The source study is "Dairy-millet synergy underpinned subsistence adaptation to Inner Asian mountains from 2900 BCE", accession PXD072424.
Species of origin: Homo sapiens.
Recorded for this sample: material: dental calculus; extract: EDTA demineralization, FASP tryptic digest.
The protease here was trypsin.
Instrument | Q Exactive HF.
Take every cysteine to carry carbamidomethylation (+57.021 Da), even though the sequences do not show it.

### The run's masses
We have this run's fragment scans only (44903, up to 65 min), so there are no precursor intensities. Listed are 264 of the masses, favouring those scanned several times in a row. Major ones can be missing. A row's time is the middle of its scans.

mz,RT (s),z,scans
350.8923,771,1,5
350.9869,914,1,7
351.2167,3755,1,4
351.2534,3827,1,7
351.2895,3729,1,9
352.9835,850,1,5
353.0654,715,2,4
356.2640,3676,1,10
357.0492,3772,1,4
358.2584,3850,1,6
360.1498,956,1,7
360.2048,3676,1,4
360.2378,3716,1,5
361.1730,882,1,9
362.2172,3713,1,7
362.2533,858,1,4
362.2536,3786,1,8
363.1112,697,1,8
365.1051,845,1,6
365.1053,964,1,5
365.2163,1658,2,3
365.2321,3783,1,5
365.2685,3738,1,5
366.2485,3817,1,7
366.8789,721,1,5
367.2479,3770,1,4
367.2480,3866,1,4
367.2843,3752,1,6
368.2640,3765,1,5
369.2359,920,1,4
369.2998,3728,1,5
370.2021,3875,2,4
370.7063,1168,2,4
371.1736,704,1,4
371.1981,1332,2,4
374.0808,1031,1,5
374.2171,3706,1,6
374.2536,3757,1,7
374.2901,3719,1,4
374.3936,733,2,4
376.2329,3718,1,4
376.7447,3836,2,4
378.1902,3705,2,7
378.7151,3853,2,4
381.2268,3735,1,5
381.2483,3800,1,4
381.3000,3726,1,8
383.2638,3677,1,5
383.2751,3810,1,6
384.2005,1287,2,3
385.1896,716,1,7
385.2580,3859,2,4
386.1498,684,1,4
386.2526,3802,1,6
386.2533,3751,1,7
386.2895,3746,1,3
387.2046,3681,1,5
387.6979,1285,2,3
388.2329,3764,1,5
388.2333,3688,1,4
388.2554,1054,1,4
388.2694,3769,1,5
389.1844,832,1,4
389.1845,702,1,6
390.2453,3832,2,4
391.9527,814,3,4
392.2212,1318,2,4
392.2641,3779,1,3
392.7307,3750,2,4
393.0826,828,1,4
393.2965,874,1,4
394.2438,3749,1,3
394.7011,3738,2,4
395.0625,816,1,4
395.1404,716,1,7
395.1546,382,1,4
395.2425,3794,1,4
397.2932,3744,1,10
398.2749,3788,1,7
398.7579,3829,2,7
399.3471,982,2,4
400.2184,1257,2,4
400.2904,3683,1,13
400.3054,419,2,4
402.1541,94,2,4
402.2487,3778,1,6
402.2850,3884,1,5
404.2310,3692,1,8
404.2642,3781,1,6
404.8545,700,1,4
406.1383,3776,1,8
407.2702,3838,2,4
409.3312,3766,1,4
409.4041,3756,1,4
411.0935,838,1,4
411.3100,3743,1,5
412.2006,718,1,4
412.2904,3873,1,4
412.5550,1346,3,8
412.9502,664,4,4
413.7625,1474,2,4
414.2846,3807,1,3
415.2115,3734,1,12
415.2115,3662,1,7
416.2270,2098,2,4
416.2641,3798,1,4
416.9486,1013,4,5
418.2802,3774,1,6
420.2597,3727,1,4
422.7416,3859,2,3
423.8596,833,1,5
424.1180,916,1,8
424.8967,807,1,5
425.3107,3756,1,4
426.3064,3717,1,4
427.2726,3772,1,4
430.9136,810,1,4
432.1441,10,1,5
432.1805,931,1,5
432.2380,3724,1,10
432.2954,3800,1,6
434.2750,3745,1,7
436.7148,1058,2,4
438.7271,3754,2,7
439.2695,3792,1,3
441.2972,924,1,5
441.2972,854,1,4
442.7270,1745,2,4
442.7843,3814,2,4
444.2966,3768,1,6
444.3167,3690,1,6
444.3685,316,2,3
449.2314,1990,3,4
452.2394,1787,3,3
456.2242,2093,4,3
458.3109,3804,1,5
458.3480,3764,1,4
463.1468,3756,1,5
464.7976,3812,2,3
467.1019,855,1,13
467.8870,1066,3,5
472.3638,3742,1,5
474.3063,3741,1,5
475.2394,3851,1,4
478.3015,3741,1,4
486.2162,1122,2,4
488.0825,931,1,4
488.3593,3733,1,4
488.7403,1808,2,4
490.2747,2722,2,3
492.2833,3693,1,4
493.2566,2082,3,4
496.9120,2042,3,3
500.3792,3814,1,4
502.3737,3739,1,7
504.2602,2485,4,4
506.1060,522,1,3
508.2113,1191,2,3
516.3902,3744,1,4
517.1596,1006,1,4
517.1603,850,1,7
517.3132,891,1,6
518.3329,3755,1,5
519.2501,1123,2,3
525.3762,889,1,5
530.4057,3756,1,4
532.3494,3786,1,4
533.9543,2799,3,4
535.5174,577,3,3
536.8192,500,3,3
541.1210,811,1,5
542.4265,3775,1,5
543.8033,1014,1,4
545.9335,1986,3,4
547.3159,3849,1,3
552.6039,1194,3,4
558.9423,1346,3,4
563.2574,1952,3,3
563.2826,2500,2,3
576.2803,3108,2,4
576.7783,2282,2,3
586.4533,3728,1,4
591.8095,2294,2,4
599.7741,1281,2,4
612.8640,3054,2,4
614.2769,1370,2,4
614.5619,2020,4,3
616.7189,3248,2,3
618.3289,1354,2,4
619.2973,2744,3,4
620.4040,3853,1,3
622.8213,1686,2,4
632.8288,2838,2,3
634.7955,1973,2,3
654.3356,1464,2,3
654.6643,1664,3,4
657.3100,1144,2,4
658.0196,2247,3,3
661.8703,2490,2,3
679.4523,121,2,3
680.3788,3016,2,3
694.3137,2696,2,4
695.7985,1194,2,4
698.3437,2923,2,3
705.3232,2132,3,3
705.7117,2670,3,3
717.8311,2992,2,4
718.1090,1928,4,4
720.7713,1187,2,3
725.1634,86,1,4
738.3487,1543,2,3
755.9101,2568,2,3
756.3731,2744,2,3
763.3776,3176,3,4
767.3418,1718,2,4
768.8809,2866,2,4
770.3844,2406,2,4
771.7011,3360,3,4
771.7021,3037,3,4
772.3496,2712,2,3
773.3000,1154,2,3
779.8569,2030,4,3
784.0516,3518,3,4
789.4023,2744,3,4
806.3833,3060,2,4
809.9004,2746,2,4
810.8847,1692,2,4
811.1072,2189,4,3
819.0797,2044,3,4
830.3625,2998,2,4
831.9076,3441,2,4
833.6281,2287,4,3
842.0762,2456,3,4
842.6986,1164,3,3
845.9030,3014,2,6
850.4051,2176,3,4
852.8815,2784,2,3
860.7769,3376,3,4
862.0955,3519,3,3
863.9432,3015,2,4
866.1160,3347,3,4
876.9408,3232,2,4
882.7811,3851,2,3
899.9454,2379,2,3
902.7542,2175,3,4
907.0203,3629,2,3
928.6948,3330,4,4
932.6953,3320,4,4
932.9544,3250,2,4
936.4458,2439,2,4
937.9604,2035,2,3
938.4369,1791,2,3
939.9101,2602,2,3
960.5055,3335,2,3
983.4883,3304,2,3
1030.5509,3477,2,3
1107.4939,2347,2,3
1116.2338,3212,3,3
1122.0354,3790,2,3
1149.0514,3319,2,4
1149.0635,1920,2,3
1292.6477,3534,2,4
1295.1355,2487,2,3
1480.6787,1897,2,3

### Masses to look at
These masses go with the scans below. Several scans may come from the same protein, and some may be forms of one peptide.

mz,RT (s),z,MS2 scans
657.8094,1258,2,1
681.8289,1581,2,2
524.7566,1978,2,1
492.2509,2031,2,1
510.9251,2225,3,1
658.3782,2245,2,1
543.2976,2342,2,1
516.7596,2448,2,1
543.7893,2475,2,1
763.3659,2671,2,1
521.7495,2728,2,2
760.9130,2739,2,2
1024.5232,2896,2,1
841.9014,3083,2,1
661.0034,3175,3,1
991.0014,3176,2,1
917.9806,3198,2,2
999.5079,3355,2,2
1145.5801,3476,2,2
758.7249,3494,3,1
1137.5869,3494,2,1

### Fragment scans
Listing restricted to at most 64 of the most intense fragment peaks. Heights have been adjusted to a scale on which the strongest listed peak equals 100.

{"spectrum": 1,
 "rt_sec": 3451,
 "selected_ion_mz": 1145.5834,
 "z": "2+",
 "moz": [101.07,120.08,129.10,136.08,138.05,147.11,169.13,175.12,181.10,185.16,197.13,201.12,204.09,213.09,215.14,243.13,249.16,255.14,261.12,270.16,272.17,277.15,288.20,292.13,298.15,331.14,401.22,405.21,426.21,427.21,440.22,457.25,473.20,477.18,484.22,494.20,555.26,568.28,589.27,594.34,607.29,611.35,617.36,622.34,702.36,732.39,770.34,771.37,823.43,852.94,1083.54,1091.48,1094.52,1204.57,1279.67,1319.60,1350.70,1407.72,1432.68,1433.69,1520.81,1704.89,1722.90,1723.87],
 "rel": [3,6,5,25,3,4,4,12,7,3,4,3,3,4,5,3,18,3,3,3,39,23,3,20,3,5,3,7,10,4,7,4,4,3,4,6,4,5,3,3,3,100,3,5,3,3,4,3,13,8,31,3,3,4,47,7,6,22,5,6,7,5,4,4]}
Fragment assignments:
y1 +R	175.12
y2 +P	272.17
y3 +E	401.22
y5 +PL	611.35
y7 +PD	823.43
y9 +PY	1083.54
y11 +PV	1279.67
y12 +A	1350.70
y13 +G	1407.72
y14 +L	1520.81
y15 +W(+15.99)	1722.90
b2 +YL	277.15
b3 +Y	440.22
b4 +Q	568.28
b5 +W(+15.99)	770.34
y2-NH3	255.14
y15-H2O++	852.94
a2	249.16
int(PV-CO)	169.13
int(PV)	197.13
int(PD)	213.09
int(LE-CO)	215.14
int(LE)	243.13
int(PY)	261.12
int(YQ)	292.13
int(QW(+15.99))	331.14
int(LYQ)	405.21
int(PVPY)	457.25
int(PYPD)	473.20
int(YQW(+15.99))	494.20
int(LYQW(+15.99))	607.29
Q immonium	101.07
Y immonium	136.08
Putative peptide: YLYQW(+15.99)LGAPVPYPDPLEPR
Match confidence: very likely
Next best: nothing close
From: Osteocalcin (BGLAP, P02818)

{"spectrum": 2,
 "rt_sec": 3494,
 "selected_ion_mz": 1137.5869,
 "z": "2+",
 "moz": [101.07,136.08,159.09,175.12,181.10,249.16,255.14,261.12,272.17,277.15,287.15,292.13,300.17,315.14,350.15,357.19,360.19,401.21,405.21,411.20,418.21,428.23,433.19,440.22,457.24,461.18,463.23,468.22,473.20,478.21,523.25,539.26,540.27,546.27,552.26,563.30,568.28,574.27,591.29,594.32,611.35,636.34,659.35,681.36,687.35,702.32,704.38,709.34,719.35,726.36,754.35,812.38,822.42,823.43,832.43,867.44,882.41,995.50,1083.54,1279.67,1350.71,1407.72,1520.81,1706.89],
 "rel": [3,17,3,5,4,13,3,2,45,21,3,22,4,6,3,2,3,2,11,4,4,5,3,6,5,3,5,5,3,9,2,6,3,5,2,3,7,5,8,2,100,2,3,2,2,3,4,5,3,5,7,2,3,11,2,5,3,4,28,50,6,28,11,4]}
Compared with scan 1, the neutral mass is about 15.99 Da lighter. Shared peaks include scan 1's y3, y5, y7, y9, y11, y12, y13 and y14. Shifted by that mass: scan 1's b5 to 754.35, y15 to 1706.89.
Fragment assignments:
y1 +R	175.12
y2 +P	272.17
y3 +E	401.21
y5 +PL	611.35
y7 +PD	823.43
y9 +PY	1083.54
y11 +PV	1279.67
y12 +A	1350.71
y13 +G	1407.72
y14 +L	1520.81
y15 +W	1706.89
b2 +YL	277.15
b3 +Y	440.22
b4 +Q	568.28
b5 +W	754.35
b6 +L	867.44
b8 +GA	995.50
y2-NH3	255.14
a2	249.16
a5	726.36
int(PY)	261.12
int(QW-CO)	287.15
int(YQ)	292.13
int(WL)	300.17
int(QW)	315.14
int(WLG)	357.19
int(VPY)	360.19
int(LYQ)	405.21
int(QWL)	428.23
int(PVPY)	457.24
int(PYPD)	473.20
int(YQW)	478.21
int(PDPLE)	552.26
int(LYQW)	591.29
Q immonium	101.07
Y immonium	136.08
W immonium	159.09
Putative peptide: YLYQWLGAPVPYPDPLEPR
Match confidence: near certain
Next best: nothing close
From: Osteocalcin (BGLAP, P02818)

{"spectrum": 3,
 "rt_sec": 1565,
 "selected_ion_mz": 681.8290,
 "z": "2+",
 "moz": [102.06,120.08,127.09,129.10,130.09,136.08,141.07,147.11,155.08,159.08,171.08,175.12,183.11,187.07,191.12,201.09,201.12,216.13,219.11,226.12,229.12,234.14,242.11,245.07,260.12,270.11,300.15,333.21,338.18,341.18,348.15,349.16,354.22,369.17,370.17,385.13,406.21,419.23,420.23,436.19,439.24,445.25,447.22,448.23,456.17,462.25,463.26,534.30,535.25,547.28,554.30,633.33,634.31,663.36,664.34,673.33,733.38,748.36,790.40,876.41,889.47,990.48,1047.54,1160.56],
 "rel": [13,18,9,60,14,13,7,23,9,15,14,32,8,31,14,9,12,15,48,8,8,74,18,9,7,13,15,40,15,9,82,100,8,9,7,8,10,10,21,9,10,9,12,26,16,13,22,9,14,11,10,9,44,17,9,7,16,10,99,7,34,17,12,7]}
Fragment assignments:
y1 +R	175.12
y5	547.28
y6 +S	634.31
y7 +V	733.38
y8 +G	790.40
y9 +V	889.47
y11 +GT	1047.54
b2 +AN(+0.98)	187.07
b5-H2O	456.17
a2	159.08
E immonium	102.06
Putative peptide: AN(+0.98)EGTVGVSAATER
Match confidence: near certain
Next best: nothing close
From: Alkaline phosphatase, tissue-nonspecific isozyme (ALPL, P05186)

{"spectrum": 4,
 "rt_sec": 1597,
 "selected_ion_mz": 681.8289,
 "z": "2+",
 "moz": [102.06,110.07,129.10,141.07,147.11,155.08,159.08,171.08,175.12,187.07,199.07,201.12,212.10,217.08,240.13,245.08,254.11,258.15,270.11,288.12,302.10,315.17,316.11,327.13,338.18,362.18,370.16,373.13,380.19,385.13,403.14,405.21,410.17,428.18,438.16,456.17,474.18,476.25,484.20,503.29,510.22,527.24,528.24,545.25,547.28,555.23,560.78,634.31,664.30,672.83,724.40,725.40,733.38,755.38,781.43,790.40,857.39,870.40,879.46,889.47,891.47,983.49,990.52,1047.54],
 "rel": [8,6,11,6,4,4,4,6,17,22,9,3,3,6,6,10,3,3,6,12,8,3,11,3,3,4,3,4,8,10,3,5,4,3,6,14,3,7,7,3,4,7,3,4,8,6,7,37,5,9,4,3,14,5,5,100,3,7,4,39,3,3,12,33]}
Same precursor as scan 3. The peaks in common include that scan's b2, y1, y5, y6, y7, y8, y9 and y11.
Fragment assignments:
y1 +R	175.12
y3 +TE	405.21
y4 +A	476.25
y5 +A	547.28
y6 +S	634.31
y7 +V	733.38
y8 +G	790.40
y9 +V	889.47
y10 +T	990.52
y11 +G	1047.54
b2 +AN(+0.98)	187.07
b3 +E	316.11
b4 +G	373.13
b5 +T	474.18
b5-H2O	456.17
b6-H2O	555.23
a2	159.08
a3	288.12
int(TV)	201.12
int(N(+0.98)E-CO)	217.08
int(GTV-H2O)	240.13
int(N(+0.98)E)	245.08
int(GTV)	258.15
int(N(+0.98)EG)	302.10
int(GTVG)	315.17
int(N(+0.98)EGT)	403.14
E immonium	102.06
Putative peptide: AN(+0.98)EGTVGVSAATER
Match confidence: near certain
Next best: nothing close
From: Alkaline phosphatase, tissue-nonspecific isozyme (ALPL, P05186)

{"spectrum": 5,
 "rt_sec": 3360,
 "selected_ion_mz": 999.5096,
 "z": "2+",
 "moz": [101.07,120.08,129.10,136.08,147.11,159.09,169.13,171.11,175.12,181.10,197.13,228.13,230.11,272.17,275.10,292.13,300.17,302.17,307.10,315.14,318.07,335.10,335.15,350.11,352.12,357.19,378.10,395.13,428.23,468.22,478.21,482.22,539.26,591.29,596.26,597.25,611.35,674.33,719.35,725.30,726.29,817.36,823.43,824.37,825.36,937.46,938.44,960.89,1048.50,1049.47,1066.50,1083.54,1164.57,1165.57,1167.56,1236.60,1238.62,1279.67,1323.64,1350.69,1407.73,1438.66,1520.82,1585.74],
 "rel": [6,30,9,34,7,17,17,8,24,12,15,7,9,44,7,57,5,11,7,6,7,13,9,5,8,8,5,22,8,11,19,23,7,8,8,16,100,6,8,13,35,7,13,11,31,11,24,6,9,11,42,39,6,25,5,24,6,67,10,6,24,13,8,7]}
Against scan 2, this peptide measures about 276.15 Da lighter. Recurring here: that scan's y2, y5, y7, y9, y11, y12, y13 and y14. Moved by the same mass: that scan's b4 to 292.13 (b2 here), b5 to 478.21 (b3 here), b6 to 591.29 (b4 here), b8 to 719.35 (b6 here).
Fragment assignments:
y1 +R	175.12
y2 +P	272.17
y5 +PLE	611.35
y7 +PD	823.43
y9 +PY	1083.54
y11 +PV	1279.67
y12 +A	1350.69
y13 +G	1407.73
y14 +L	1520.82
b2 +YQ	292.13
b3 +W	478.21
b4 +L	591.29
b6 +GA	719.35
b2-NH3	275.10
int(PV-CO)	169.13
int(LG)	171.11
int(PV)	197.13
int(QW)	315.14
int(WLG)	357.19
int(QWL)	428.23
Q immonium	101.07
Y immonium	136.08
W immonium	159.09
Putative peptide: YQWLGAPVPYPDPLEPR
Match confidence: near certain
Next best: nothing close
From: Osteocalcin (BGLAP, P02818)

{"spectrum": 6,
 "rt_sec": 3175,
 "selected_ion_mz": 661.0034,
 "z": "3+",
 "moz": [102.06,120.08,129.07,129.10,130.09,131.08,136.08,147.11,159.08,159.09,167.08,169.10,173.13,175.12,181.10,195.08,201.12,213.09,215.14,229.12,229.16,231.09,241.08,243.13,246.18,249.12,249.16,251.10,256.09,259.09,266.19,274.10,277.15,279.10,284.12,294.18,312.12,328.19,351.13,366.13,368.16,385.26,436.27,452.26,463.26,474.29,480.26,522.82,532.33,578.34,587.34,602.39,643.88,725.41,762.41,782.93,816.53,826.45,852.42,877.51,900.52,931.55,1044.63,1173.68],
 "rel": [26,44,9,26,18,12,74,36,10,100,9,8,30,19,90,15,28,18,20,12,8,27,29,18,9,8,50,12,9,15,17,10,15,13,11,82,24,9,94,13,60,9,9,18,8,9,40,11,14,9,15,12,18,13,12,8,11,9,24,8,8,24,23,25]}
Fragment assignments:
y1 +K	147.11
y2 +V	246.18
y4 +N(+0.98)L	474.29
y5 +K	602.39
y7 +TI	816.53
y8 +D	931.55
y9 +L	1044.63
y9++	522.82
y10 +E	1173.68
y10++	587.34
y11++ +L	643.88
y12++ +Y	725.41
y13++ +D	782.93
y14++ +S	826.45
b2 +EE	259.09
y1-H2O	129.10
y1-NH3	130.09
y2-NH3	229.16
y10-H2O++	578.34
b2-H2O	241.08
b3-H2O	312.12
a1	102.06
a2	231.09
int(ASD-H2O)	256.09
int(ASD)	274.10
int(N(+0.98)LV)	328.19
int(SDY)	366.13
Y immonium	136.08
Putative peptide: EEASDYLELDTIKN(+0.98)LVK
Match confidence: near certain
Next best: nothing close
From: Endoplasmin (HSP90B1, P14625)

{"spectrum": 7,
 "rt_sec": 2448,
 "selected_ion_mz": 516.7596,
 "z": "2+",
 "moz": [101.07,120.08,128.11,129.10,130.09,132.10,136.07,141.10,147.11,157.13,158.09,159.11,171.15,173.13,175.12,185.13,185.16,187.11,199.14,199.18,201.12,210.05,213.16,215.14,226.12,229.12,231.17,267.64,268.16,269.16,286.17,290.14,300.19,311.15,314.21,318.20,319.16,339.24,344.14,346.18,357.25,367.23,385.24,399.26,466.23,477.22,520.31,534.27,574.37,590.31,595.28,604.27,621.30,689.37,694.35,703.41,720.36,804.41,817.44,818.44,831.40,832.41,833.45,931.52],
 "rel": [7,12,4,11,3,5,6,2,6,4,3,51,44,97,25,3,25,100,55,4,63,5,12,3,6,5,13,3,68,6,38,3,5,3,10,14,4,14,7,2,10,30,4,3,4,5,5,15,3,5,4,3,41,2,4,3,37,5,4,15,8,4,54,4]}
Fragment assignments:
y1 +R	175.12
y4 +GGG	346.18
y5 +M	477.22
y6 +I	590.31
y7 +V	689.37
y8 +D	804.41
b2 +DI	229.12
b3 +D	344.14
y1-NH3	158.09
a2	201.12
Putative peptide: DIDVIMGGGR
Match confidence: very likely
Next best: nothing close
From: Alkaline phosphatase, tissue-nonspecific isozyme (ALPL, P05186)

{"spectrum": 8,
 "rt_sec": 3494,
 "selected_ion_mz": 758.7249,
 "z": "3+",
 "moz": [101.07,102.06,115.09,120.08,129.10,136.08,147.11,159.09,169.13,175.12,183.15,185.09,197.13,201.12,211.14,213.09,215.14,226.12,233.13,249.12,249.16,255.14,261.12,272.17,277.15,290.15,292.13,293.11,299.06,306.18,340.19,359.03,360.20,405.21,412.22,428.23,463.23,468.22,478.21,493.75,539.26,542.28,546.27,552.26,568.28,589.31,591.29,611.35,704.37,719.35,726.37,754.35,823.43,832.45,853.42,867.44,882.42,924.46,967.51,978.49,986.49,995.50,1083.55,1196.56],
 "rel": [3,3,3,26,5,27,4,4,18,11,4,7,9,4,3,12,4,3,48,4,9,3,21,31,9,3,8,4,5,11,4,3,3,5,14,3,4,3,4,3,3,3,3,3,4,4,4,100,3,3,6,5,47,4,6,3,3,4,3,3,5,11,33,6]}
Same neutral mass as scan 2, at another charge and at about the same time. Shared peaks include that scan's b5, b6, b8, y1, y2, y5, y7 and y9.
Fragment assignments:
y1 +R	175.12
y2 +P	272.17
y5 +PLE	611.35
y5++	306.18
y6 +D	726.37
y7 +P	823.43
y7++	412.22
y8 +Y	986.49
y8++	493.75
y9 +P	1083.55
y9++	542.28
y18+++	704.37
b2 +YL	277.15
b4 +YQ	568.28
b5 +W	754.35
b6 +L	867.44
b7 +G	924.46
b8 +A	995.50
y2-NH3	255.14
a2	249.16
a8	967.51
int(PV-CO)	169.13
int(PL-CO)	183.15
int(PD-CO)	185.09
int(PV)	197.13
int(PL)	211.14
int(PD)	213.09
int(GAP)	226.12
int(PY-CO)	233.13
int(PY)	261.12
int(YQ)	292.13
int(PLE)	340.19
int(LYQ)	405.21
int(QWL)	428.23
int(YQW)	478.21
int(LYQW)	591.29
Q immonium	101.07
E immonium	102.06
Y immonium	136.08
W immonium	159.09
Putative peptide: YLYQWLGAPVPYPDPLEPR
Match confidence: near certain
Next best: nothing close
From: Osteocalcin (BGLAP, P02818)

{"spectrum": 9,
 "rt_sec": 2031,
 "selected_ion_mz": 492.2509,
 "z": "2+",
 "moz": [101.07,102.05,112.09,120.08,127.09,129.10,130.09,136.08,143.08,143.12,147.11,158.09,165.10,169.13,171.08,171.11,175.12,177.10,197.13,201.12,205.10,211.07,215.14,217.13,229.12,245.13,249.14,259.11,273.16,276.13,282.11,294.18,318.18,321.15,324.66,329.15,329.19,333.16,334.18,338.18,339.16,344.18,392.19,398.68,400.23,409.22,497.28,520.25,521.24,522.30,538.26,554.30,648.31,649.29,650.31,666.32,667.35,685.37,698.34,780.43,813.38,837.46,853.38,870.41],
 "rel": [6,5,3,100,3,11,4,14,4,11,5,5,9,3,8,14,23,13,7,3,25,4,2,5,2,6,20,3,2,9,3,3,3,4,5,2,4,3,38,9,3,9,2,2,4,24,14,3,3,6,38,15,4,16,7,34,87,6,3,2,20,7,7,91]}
Fragment assignments:
y1 +R	175.12
y2 +Y	338.18
y3 +A	409.22
y4 +E	538.26
y5 +Q	666.32
y6 +F	813.38
y7 +G	870.41
b2 +IG	171.11
b3 +F	318.18
y1-NH3	158.09
y2-NH3	321.15
y3-NH3	392.19
y4-H2O	520.25
y5-H2O	648.31
y5-NH3	649.29
y5-H2O++	324.66
y6-NH3++	398.68
y7-NH3	853.38
a2	143.12
int(GF-CO)	177.10
int(GF)	205.10
int(FQ)	276.13
int(QEA)	329.15
int(GFQ)	333.16
Q immonium	101.07
E immonium	102.05
R-NH3 immonium	112.09
F immonium	120.08
Y immonium	136.08
Putative peptide: IGFQEAYR
Match confidence: near certain
Next best: nothing close
From: Osteocalcin (BGLAP, P02818)

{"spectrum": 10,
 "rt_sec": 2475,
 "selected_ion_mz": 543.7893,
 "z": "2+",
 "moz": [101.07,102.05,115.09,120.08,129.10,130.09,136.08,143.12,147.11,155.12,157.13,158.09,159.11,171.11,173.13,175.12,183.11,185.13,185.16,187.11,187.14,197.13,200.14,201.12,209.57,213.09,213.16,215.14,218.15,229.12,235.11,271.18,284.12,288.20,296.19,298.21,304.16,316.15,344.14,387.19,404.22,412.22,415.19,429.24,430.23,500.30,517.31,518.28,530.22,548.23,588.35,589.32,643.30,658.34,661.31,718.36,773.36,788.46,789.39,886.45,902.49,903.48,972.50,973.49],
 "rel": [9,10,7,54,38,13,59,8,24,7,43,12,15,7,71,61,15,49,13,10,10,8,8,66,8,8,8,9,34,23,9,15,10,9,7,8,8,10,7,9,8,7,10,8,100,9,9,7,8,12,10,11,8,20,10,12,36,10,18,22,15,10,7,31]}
Fragment assignments:
y1 +K	147.11
y2 +A	218.15
y4 +PD	430.23
y6 +ID	658.34
y7 +N(+0.98)	773.36
y7++	387.19
y8 +L	886.45
y9 +S	973.49
b2 +LS	201.12
b4 +LN(+0.98)	429.24
y1-H2O	129.10
y1-NH3	130.09
y2-H2O	200.14
y3-NH3	316.15
y4-H2O	412.22
b2-H2O	183.11
b3-H2O	296.19
a2	173.13
int(PDA)	284.12
int(N(+0.98)ID)	344.14
Putative peptide: LSLN(+0.98)IDPDAK
Match confidence: near certain
Next best: nothing close
From: Endoplasmin (HSP90B1, P14625)

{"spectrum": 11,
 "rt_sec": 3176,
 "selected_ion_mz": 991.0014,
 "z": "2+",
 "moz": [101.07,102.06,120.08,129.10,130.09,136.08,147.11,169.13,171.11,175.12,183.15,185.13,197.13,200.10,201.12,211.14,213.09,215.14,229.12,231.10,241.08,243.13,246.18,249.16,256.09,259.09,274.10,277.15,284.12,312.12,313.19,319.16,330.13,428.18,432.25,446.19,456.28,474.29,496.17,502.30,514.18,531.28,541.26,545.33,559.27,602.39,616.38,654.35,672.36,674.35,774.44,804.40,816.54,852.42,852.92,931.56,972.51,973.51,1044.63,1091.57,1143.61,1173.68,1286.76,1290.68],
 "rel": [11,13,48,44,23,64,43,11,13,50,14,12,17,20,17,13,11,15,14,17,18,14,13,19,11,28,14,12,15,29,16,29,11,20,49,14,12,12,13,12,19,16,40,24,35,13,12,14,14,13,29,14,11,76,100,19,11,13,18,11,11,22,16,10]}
The same neutral mass as scan 6, at another charge and at about the same time. Recurring here: scan 6's b2, y1, y2, y4, y5, y8, y9 and y10.
Fragment assignments:
y1 +K	147.11
y2 +V	246.18
y4 +N(+0.98)L	474.29
y5 +K	602.39
y8 +DTI	931.56
y9 +L	1044.63
y10 +E	1173.68
y11 +L	1286.76
b2 +EE	259.09
b3 +A	330.13
y1-H2O	129.10
y1-NH3	130.09
y4-H2O	456.28
b2-H2O	241.08
b3-H2O	312.12
b5-H2O	514.18
a1	102.06
a2	231.10
Y immonium	136.08
Putative peptide: EEASDYLELDTIKN(+0.98)LVK
Match confidence: very likely
Next best: nothing close
From: Endoplasmin (HSP90B1, P14625)

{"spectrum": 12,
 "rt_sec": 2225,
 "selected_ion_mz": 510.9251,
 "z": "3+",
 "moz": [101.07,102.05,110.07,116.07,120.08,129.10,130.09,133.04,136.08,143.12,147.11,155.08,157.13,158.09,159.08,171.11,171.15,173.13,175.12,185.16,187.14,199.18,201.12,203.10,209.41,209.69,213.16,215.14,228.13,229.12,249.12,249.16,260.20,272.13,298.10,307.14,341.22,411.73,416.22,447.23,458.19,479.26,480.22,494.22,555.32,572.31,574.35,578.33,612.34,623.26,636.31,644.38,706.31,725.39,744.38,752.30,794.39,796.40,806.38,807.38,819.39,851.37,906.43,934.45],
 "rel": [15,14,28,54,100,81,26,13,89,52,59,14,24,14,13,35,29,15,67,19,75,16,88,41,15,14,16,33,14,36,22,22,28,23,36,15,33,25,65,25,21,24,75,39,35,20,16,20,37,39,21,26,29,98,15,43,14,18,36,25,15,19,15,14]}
Fragment assignments:
y1 +R	175.12
y4 +GM(+15.99)T	480.22
y6 +GV	636.31
b2 +N(+0.98)L	229.12
b4 +LH	479.26
b7 +VTD	794.39
y1-NH3	158.09
y4-CH4SO	416.22
y6-CH4SO	572.31
b9-H2O	934.45
a2	201.12
H immonium	110.07
Putative peptide: N(+0.98)LLHVTDTGVGM(+15.99)TR
Match confidence: near certain
Next best: nothing close
From: Endoplasmin (HSP90B1, P14625)

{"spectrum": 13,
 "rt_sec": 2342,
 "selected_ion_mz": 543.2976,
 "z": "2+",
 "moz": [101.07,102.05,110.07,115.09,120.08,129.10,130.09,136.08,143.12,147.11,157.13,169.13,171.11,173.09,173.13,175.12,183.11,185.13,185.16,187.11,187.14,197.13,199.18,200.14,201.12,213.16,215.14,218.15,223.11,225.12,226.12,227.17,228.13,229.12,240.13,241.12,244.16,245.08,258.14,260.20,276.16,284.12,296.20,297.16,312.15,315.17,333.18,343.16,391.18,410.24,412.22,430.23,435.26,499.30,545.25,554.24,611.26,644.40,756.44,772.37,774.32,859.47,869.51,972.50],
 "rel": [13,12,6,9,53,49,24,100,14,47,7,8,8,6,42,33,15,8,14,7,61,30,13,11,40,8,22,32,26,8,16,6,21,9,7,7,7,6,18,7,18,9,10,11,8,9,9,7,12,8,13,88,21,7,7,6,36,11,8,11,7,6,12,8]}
Compared with scan 10, the neutral mass is about 0.98 Da lighter. The peaks in common include that scan's b2, y1, y2 and y4. Moved by the same mass: that scan's y9 to 972.50.
Fragment assignments:
y1 +K	147.11
y2 +A	218.15
y3 +D	333.18
y4 +P	430.23
y5 +D	545.25
y9	972.50
b2 +LS	201.12
y1-H2O	129.10
y1-NH3	130.09
y2-H2O	200.14
y3-H2O	315.17
y4-H2O	412.22
b2-H2O	183.11
b3-H2O	296.20
b4-H2O	410.24
a2	173.13
int(PDA)	284.12
int(NID)	343.16
Putative peptide: LSLNIDPDAK
Match confidence: near certain
Next best: nothing close
From: Endoplasmin (HSP90B1, P14625)

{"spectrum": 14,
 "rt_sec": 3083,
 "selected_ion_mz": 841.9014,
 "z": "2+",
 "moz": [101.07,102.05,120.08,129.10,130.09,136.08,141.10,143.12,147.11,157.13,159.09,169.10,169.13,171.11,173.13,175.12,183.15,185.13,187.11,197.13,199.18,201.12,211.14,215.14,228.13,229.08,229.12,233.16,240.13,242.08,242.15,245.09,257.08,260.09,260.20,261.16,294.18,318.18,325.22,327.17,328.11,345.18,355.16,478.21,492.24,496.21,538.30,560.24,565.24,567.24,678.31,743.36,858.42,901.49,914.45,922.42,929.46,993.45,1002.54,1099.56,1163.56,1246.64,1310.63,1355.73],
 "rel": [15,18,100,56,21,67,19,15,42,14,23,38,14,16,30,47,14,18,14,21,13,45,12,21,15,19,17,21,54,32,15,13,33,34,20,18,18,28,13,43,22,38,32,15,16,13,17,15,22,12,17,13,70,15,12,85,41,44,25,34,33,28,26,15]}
Fragment assignments:
y1 +K	147.11
y4 +DTD	478.21
y5 +S	565.24
y8 +PM(+15.99)L	922.42
y9 +A	993.45
y11 +GL	1163.56
y12 +F	1310.63
b3 +GN(+0.98)S	260.09
y1-H2O	129.10
y1-NH3	130.09
y3-H2O	345.18
y8-CH4SO	858.42
y9-CH4SO	929.46
y11-CH4SO	1099.56
y12-CH4SO	1246.64
b3-H2O	242.08
b4-H2O	355.16
int(GLA)	242.15
int(IFG)	318.18
int(PM(+15.99)LSD)	560.24
F immonium	120.08
Putative peptide: GN(+0.98)SIFGLAPM(+15.99)LSDTDK
Match confidence: likely
Next best: GN(+0.98)SIFGLAP(+15.99)MLSDTDK (long shot)
Same sequence; the site is what is uncertain.
From: Alkaline phosphatase, tissue-nonspecific isozyme (ALPL, P05186)

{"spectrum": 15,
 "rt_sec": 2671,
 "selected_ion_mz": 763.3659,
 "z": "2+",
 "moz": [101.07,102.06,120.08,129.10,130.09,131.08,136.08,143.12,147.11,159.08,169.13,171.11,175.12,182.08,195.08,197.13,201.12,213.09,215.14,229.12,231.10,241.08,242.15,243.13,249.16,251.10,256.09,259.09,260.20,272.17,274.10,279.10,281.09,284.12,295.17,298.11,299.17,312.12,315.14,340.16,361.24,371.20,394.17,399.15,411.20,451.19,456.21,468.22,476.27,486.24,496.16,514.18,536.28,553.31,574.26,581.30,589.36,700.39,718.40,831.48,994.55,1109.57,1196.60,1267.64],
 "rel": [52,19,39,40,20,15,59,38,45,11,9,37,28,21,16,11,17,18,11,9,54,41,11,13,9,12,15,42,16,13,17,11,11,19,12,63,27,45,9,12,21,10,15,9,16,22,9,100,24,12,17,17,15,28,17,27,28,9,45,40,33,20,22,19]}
Relative to scan 11, the neutral mass is about 455.27 Da lighter. Shared peaks include that scan's b2 and y1. Moved by the same mass: that scan's y9 to 589.36 (y5 here), y10 to 718.40 (y6 here), y11 to 831.48 (y7 here).
Fragment assignments:
y1 +K	147.11
y2 +I	260.20
y3 +T	361.24
y4 +D	476.27
y5 +L	589.36
y6 +E	718.40
y7 +L	831.48
y8 +Y	994.55
y9 +D	1109.57
y10 +S	1196.60
y11 +A	1267.64
b2 +EE	259.09
y1-H2O	129.10
y1-NH3	130.09
b2-H2O	241.08
b3-H2O	312.12
b4-H2O	399.15
b5-H2O	514.18
a1	102.06
a2	231.10
int(AS-CO)	131.08
int(AS)	159.08
int(TI-H2O)	197.13
int(LD-CO)	201.12
int(TI)	215.14
int(LD)	229.12
int(LE)	243.13
int(DY-CO)	251.10
int(ASD-H2O)	256.09
int(ASD)	274.10
int(DY)	279.10
Y immonium	136.08
Putative peptide: EEASDYLELDTIK
Match confidence: near certain
Next best: nothing close
From: Endoplasmin (HSP90B1, P14625)

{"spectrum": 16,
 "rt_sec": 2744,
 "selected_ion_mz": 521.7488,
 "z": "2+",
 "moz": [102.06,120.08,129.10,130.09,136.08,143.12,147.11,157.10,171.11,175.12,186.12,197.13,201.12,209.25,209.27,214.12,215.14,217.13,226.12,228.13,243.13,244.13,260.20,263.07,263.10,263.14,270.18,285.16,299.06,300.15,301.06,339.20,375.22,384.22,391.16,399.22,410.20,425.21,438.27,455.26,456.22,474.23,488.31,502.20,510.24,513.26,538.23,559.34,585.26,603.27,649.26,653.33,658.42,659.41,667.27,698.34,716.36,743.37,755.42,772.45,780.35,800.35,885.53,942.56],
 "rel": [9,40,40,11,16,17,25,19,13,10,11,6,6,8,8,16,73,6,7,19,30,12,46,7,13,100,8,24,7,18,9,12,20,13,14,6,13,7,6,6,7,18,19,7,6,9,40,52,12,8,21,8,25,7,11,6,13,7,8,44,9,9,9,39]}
Fragment assignments:
y2 +PF	263.14
y3 +F	410.20
y5 +DK	653.33
y6 +M(+15.99)	800.35
b2 +LE	243.13
b6	780.35
b6-CH4SO	716.36
a2	215.14
int(M(+15.99)DKF)	538.23
E immonium	102.06
F immonium	120.08
Putative peptide: LEM(+15.99)DKFPF
Match confidence: very likely
Next best: nothing close
From: Alkaline phosphatase, tissue-nonspecific isozyme (ALPL, P05186)

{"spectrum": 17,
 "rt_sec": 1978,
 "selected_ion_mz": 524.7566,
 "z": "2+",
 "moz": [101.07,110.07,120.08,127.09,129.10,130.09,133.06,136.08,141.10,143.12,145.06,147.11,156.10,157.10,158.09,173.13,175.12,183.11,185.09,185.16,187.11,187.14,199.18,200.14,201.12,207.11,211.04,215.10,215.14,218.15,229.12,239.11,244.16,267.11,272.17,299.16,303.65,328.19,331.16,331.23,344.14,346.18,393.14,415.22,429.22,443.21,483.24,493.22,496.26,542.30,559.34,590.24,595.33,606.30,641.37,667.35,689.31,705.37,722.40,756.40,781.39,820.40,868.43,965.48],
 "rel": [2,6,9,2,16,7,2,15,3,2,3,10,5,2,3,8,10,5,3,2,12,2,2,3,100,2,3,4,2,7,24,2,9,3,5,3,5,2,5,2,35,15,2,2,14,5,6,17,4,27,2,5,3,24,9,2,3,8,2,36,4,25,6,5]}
Compared with scan 7, the neutral mass is about 15.99 Da heavier. Recurring here: that scan's b2, b3, y1 and y4. Shifted by that mass: that scan's y5 to 493.22, y6 to 606.30, y7 to 705.37, y8 to 820.40.
Fragment assignments:
y1 +R	175.12
y4 +GGG	346.18
y5 +M(+15.99)	493.22
y6 +I	606.30
y6++	303.65
y7 +V	705.37
y8 +D	820.40
b2 +DI	229.12
b3 +D	344.14
b4 +V	443.21
y1-NH3	158.09
y5-CH4SO	429.22
y6-CH4SO	542.30
y7-CH4SO	641.37
y8-CH4SO	756.40
a2	201.12
a4	415.22
int(DV-CO)	187.11
int(DV)	215.10
int(IDV)	328.19
Putative peptide: DIDVIM(+15.99)GGGR
Match confidence: near certain
Next best: nothing close
From: Alkaline phosphatase, tissue-nonspecific isozyme (ALPL, P05186)

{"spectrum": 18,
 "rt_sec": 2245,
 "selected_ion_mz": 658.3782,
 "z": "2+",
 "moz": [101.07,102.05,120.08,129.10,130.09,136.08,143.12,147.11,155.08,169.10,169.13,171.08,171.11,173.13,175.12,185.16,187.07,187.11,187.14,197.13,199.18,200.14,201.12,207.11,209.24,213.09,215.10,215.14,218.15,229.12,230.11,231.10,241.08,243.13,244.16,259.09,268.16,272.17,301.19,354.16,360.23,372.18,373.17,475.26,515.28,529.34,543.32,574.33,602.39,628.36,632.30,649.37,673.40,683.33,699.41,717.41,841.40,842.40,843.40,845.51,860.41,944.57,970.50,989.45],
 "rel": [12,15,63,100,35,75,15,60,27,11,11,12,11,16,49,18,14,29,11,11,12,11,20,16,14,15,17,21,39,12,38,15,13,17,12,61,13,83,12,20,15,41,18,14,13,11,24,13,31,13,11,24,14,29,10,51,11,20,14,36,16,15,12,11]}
Fragment assignments:
y1 +K	147.11
y2 +A	218.15
y6	602.39
y7 +N(+0.98)	717.41
y8 +K	845.51
y9 +V	944.57
y10++ +L	529.34
b2 +EE	259.09
b3 +L	372.18
y1-H2O	129.10
y1-NH3	130.09
y2-H2O	200.14
y2-NH3	201.12
y7-H2O	699.41
b2-H2O	241.08
b3-H2O	354.16
a1	102.05
a2	231.10
parent-H2O++	649.37
Putative peptide: EELVKN(+0.98)LGTIAK
Match confidence: near certain
Next best: nothing close
From: Endoplasmin (HSP90B1, P14625)

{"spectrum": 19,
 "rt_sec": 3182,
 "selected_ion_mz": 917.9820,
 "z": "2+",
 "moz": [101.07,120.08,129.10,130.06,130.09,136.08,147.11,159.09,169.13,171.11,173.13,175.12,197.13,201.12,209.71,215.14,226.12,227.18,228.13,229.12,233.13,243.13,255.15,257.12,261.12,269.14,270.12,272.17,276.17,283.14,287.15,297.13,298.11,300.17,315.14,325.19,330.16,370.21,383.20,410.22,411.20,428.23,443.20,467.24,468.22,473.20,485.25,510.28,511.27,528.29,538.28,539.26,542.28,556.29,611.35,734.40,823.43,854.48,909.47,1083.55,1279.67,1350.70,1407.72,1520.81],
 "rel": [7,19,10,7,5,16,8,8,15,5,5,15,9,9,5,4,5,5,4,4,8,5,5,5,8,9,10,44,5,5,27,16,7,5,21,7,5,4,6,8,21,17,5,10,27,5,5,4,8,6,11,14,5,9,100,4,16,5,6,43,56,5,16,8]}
Compared with scan 5, this peptide measures about 163.06 Da lighter. Shared peaks include scan 5's y2, y5, y7, y9, y11, y12, y13 and y14. Shifted by that mass: scan 5's b3 to 315.14 (b2 here), b4 to 428.23 (b3 here), b6 to 556.29 (b5 here).
Fragment assignments:
y1 +R	175.12
y2 +P	272.17
y5 +PLE	611.35
y7 +PD	823.43
y9 +PY	1083.55
y9++	542.28
y11 +PV	1279.67
y12 +A	1350.70
y13 +G	1407.72
y14 +L	1520.81
b2 +QW	315.14
b3 +L	428.23
b4 +G	485.25
b5 +A	556.29
y2-NH3	255.15
y3-H2O	383.20
b2-H2O	297.13
b3-H2O	410.22
b3-NH3	411.20
b4-H2O	467.24
b4-NH3	468.22
b5-H2O	538.28
b5-NH3	539.26
b7-H2O	734.40
a1	101.07
a2	287.15
a5	528.29
parent-NH3++	909.47
int(PV-CO)	169.13
int(LG)	171.11
int(PV)	197.13
int(LE-CO)	215.14
int(GAP)	226.12
int(PY-CO)	233.13
int(LE)	243.13
int(PY)	261.12
int(GAPV)	325.19
int(PYPD)	473.20
Y immonium	136.08
W immonium	159.09
Putative peptide: QWLGAPVPYPDPLEPR
Match confidence: near certain
Next best: nothing close
From: Osteocalcin (BGLAP, P02818)

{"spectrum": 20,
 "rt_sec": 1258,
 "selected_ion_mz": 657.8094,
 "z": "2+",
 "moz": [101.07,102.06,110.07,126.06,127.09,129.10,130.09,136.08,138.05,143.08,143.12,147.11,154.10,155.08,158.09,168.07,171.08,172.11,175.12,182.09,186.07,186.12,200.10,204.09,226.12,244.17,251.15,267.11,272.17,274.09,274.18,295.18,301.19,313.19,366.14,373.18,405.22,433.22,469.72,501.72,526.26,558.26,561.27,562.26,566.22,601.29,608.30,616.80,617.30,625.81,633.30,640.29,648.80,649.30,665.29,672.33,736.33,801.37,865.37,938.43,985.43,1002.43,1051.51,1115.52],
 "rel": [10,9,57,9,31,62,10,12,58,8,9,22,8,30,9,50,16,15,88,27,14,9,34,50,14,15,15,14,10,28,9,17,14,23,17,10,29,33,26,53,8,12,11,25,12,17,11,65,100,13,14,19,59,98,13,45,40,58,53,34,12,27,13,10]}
Fragment assignments:
y1 +R	175.12
y4 +EM(+15.99)D	566.22
y5 +V	665.29
y6 +A	736.33
y7 +E	865.37
y8 +H	1002.43
y8++	501.72
y9 +L	1115.52
y9++	558.26
b2 +QA	200.10
b3 +L	313.19
y1-NH3	158.09
y3-CH4SO	373.18
y5-CH4SO	601.29
y6-CH4SO	672.33
y7-CH4SO	801.37
y8-CH4SO	938.43
y8-CH4SO++	469.72
y9-CH4SO++	526.26
b2-H2O	182.09
b3-H2O	295.18
b4-NH3	433.22
b5-H2O	561.27
b5-NH3	562.26
b6-NH3	633.30
a1	101.07
a2	172.11
parent-CH4SO++	625.81
parent-H2O++	648.80
parent-NH3++	649.30
int(LH)	251.15
int(HE)	267.11
E immonium	102.06
H immonium	110.07
Putative peptide: QALHEAVEM(+15.99)DR
Match confidence: near certain
Next best: nothing close
From: Alkaline phosphatase, tissue-nonspecific isozyme (ALPL, P05186)

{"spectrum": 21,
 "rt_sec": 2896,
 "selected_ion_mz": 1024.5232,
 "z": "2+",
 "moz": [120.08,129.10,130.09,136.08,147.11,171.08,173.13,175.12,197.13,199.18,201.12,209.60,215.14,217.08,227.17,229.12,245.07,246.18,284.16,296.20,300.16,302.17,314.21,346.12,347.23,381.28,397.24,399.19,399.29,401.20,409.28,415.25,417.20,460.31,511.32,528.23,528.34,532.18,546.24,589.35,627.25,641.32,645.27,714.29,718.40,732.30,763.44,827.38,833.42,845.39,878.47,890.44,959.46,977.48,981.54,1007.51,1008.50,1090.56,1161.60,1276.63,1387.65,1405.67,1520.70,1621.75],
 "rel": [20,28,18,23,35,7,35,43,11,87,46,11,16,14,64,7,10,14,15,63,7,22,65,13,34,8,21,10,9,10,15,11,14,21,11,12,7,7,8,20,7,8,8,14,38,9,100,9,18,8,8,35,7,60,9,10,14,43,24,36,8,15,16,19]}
Fragment assignments:
y1 +K	147.11
y2 +V	246.18
y3 +T	347.23
y4 +L	460.31
y5 +E	589.35
y6 +E	718.40
y7 +N(+0.98)	833.42
y8 +G	890.44
y9 +S	977.48
y10 +L	1090.56
y11 +A	1161.60
y12 +N(+0.98)	1276.63
y13 +E	1405.67
y14 +D	1520.70
y15 +T	1621.75
b2 +LI	227.17
b3 +S	314.21
b5 +LT	528.34
y1-H2O	129.10
y1-NH3	130.09
y9-H2O	959.46
y13-H2O	1387.65
b3-H2O	296.20
b4-H2O	409.28
a2	199.18
int(IS-CO)	173.13
int(LT-H2O)	197.13
int(IS)	201.12
int(LT)	215.14
int(TD)	217.08
int(DE)	245.07
int(SLT-H2O)	284.16
int(N(+0.98)AL)	300.16
int(SLT)	302.17
int(TDE)	346.12
int(ISLT)	415.25
int(SLTD)	417.20
Putative peptide: LISLTDEN(+0.98)ALSGN(+0.98)EELTVK
Match confidence: near certain
Next best: nothing close
From: Endoplasmin (HSP90B1, P14625)

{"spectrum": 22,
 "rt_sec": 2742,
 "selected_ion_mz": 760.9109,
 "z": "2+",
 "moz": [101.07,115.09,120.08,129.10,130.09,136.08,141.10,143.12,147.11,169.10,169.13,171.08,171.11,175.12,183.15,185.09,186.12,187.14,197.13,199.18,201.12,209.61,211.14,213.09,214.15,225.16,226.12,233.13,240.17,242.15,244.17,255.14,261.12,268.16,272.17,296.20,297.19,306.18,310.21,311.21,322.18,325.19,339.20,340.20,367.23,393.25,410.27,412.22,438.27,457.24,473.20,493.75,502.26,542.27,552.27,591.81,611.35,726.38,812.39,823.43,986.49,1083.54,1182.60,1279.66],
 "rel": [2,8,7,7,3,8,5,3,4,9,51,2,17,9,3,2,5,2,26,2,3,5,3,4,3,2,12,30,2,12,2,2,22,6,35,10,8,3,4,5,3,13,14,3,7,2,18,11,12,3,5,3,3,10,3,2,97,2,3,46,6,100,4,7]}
Against scan 19, the neutral mass is about 314.14 Da lighter. Recurring here: scan 19's y1, y2, y5, y7, y9, y9++ and y11. Shifted by that mass: scan 19's b4 to 171.11 (b2 here), b5 to 242.15 (b3 here).
Fragment assignments:
y1 +R	175.12
y2 +P	272.17
y5 +PLE	611.35
y6 +D	726.38
y7 +P	823.43
y7++	412.22
y8 +Y	986.49
y8++	493.75
y9 +P	1083.54
y9++	542.27
y10 +V	1182.60
y10++	591.81
y11 +P	1279.66
b2 +LG	171.11
b3 +A	242.15
b4 +P	339.20
b5 +V	438.27
y2-NH3	255.14
a2	143.12
a3	214.15
a4	311.21
a5	410.27
int(AP-CO)	141.10
int(AP)	169.10
int(PV-CO)	169.13
int(PL-CO)	183.15
int(PD-CO)	185.09
int(PV)	197.13
int(PL)	211.14
int(PD)	213.09
int(GAP)	226.12
int(PY-CO)	233.13
int(PY)	261.12
int(APV)	268.16
int(GAPV)	325.19
int(PVPY)	457.24
int(PYPD)	473.20
int(PDPLE)	552.27
Y immonium	136.08
Putative peptide: LGAPVPYPDPLEPR
Match confidence: near certain
Next best: nothing close
From: Osteocalcin (BGLAP, P02818)

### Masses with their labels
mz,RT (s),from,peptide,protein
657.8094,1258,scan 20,QALHEAVEM(+15.99)DR,ALPL
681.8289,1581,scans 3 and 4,AN(+0.98)EGTVGVSAATER,ALPL
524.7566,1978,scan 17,DIDVIM(+15.99)GGGR,ALPL
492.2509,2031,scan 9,IGFQEAYR,BGLAP
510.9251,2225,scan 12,N(+0.98)LLHVTDTGVGM(+15.99)TR,HSP90B1
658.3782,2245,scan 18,EELVKN(+0.98)LGTIAK,HSP90B1
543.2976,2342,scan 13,LSLNIDPDAK,HSP90B1
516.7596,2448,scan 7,DIDVIMGGGR,ALPL
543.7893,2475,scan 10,LSLN(+0.98)IDPDAK,HSP90B1
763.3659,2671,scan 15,EEASDYLELDTIK,HSP90B1
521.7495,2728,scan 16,LEM(+15.99)DKFPF,ALPL
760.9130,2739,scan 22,LGAPVPYPDPLEPR,BGLAP
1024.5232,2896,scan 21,LISLTDEN(+0.98)ALSGN(+0.98)EELTVK,HSP90B1
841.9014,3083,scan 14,GN(+0.98)SIFGLAPM(+15.99)LSDTDK (site uncertain),ALPL
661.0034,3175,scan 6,EEASDYLELDTIKN(+0.98)LVK,HSP90B1
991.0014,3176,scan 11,EEASDYLELDTIKN(+0.98)LVK,HSP90B1
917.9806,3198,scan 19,QWLGAPVPYPDPLEPR,BGLAP
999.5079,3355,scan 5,YQWLGAPVPYPDPLEPR,BGLAP
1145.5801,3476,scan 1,YLYQW(+15.99)LGAPVPYPDPLEPR,BGLAP
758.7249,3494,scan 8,YLYQWLGAPVPYPDPLEPR,BGLAP
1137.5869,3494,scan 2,YLYQWLGAPVPYPDPLEPR,BGLAP

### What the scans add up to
- Scans 1, 2, 5, 8, 9, 19 and 22: 5 peptides of Osteocalcin (BGLAP, P02818). These scans cover residues 52-70 and 87-94 of its 100 residues.
- Scans 3, 4, 7, 14, 16, 17 and 20: 5 peptides of Alkaline phosphatase, tissue-nonspecific isozyme (ALPL, P05186). These scans cover residues 87-94, 123-136, 214-223, 347-357 and 392-407 of its 524 residues.
- Scans 6, 10, 11, 12, 13, 15, 18 and 21: 6 peptides of Endoplasmin (HSP90B1, P14625). These scans cover residues 117-135, 143-168, 253-269 and 745-754 of its 803 residues.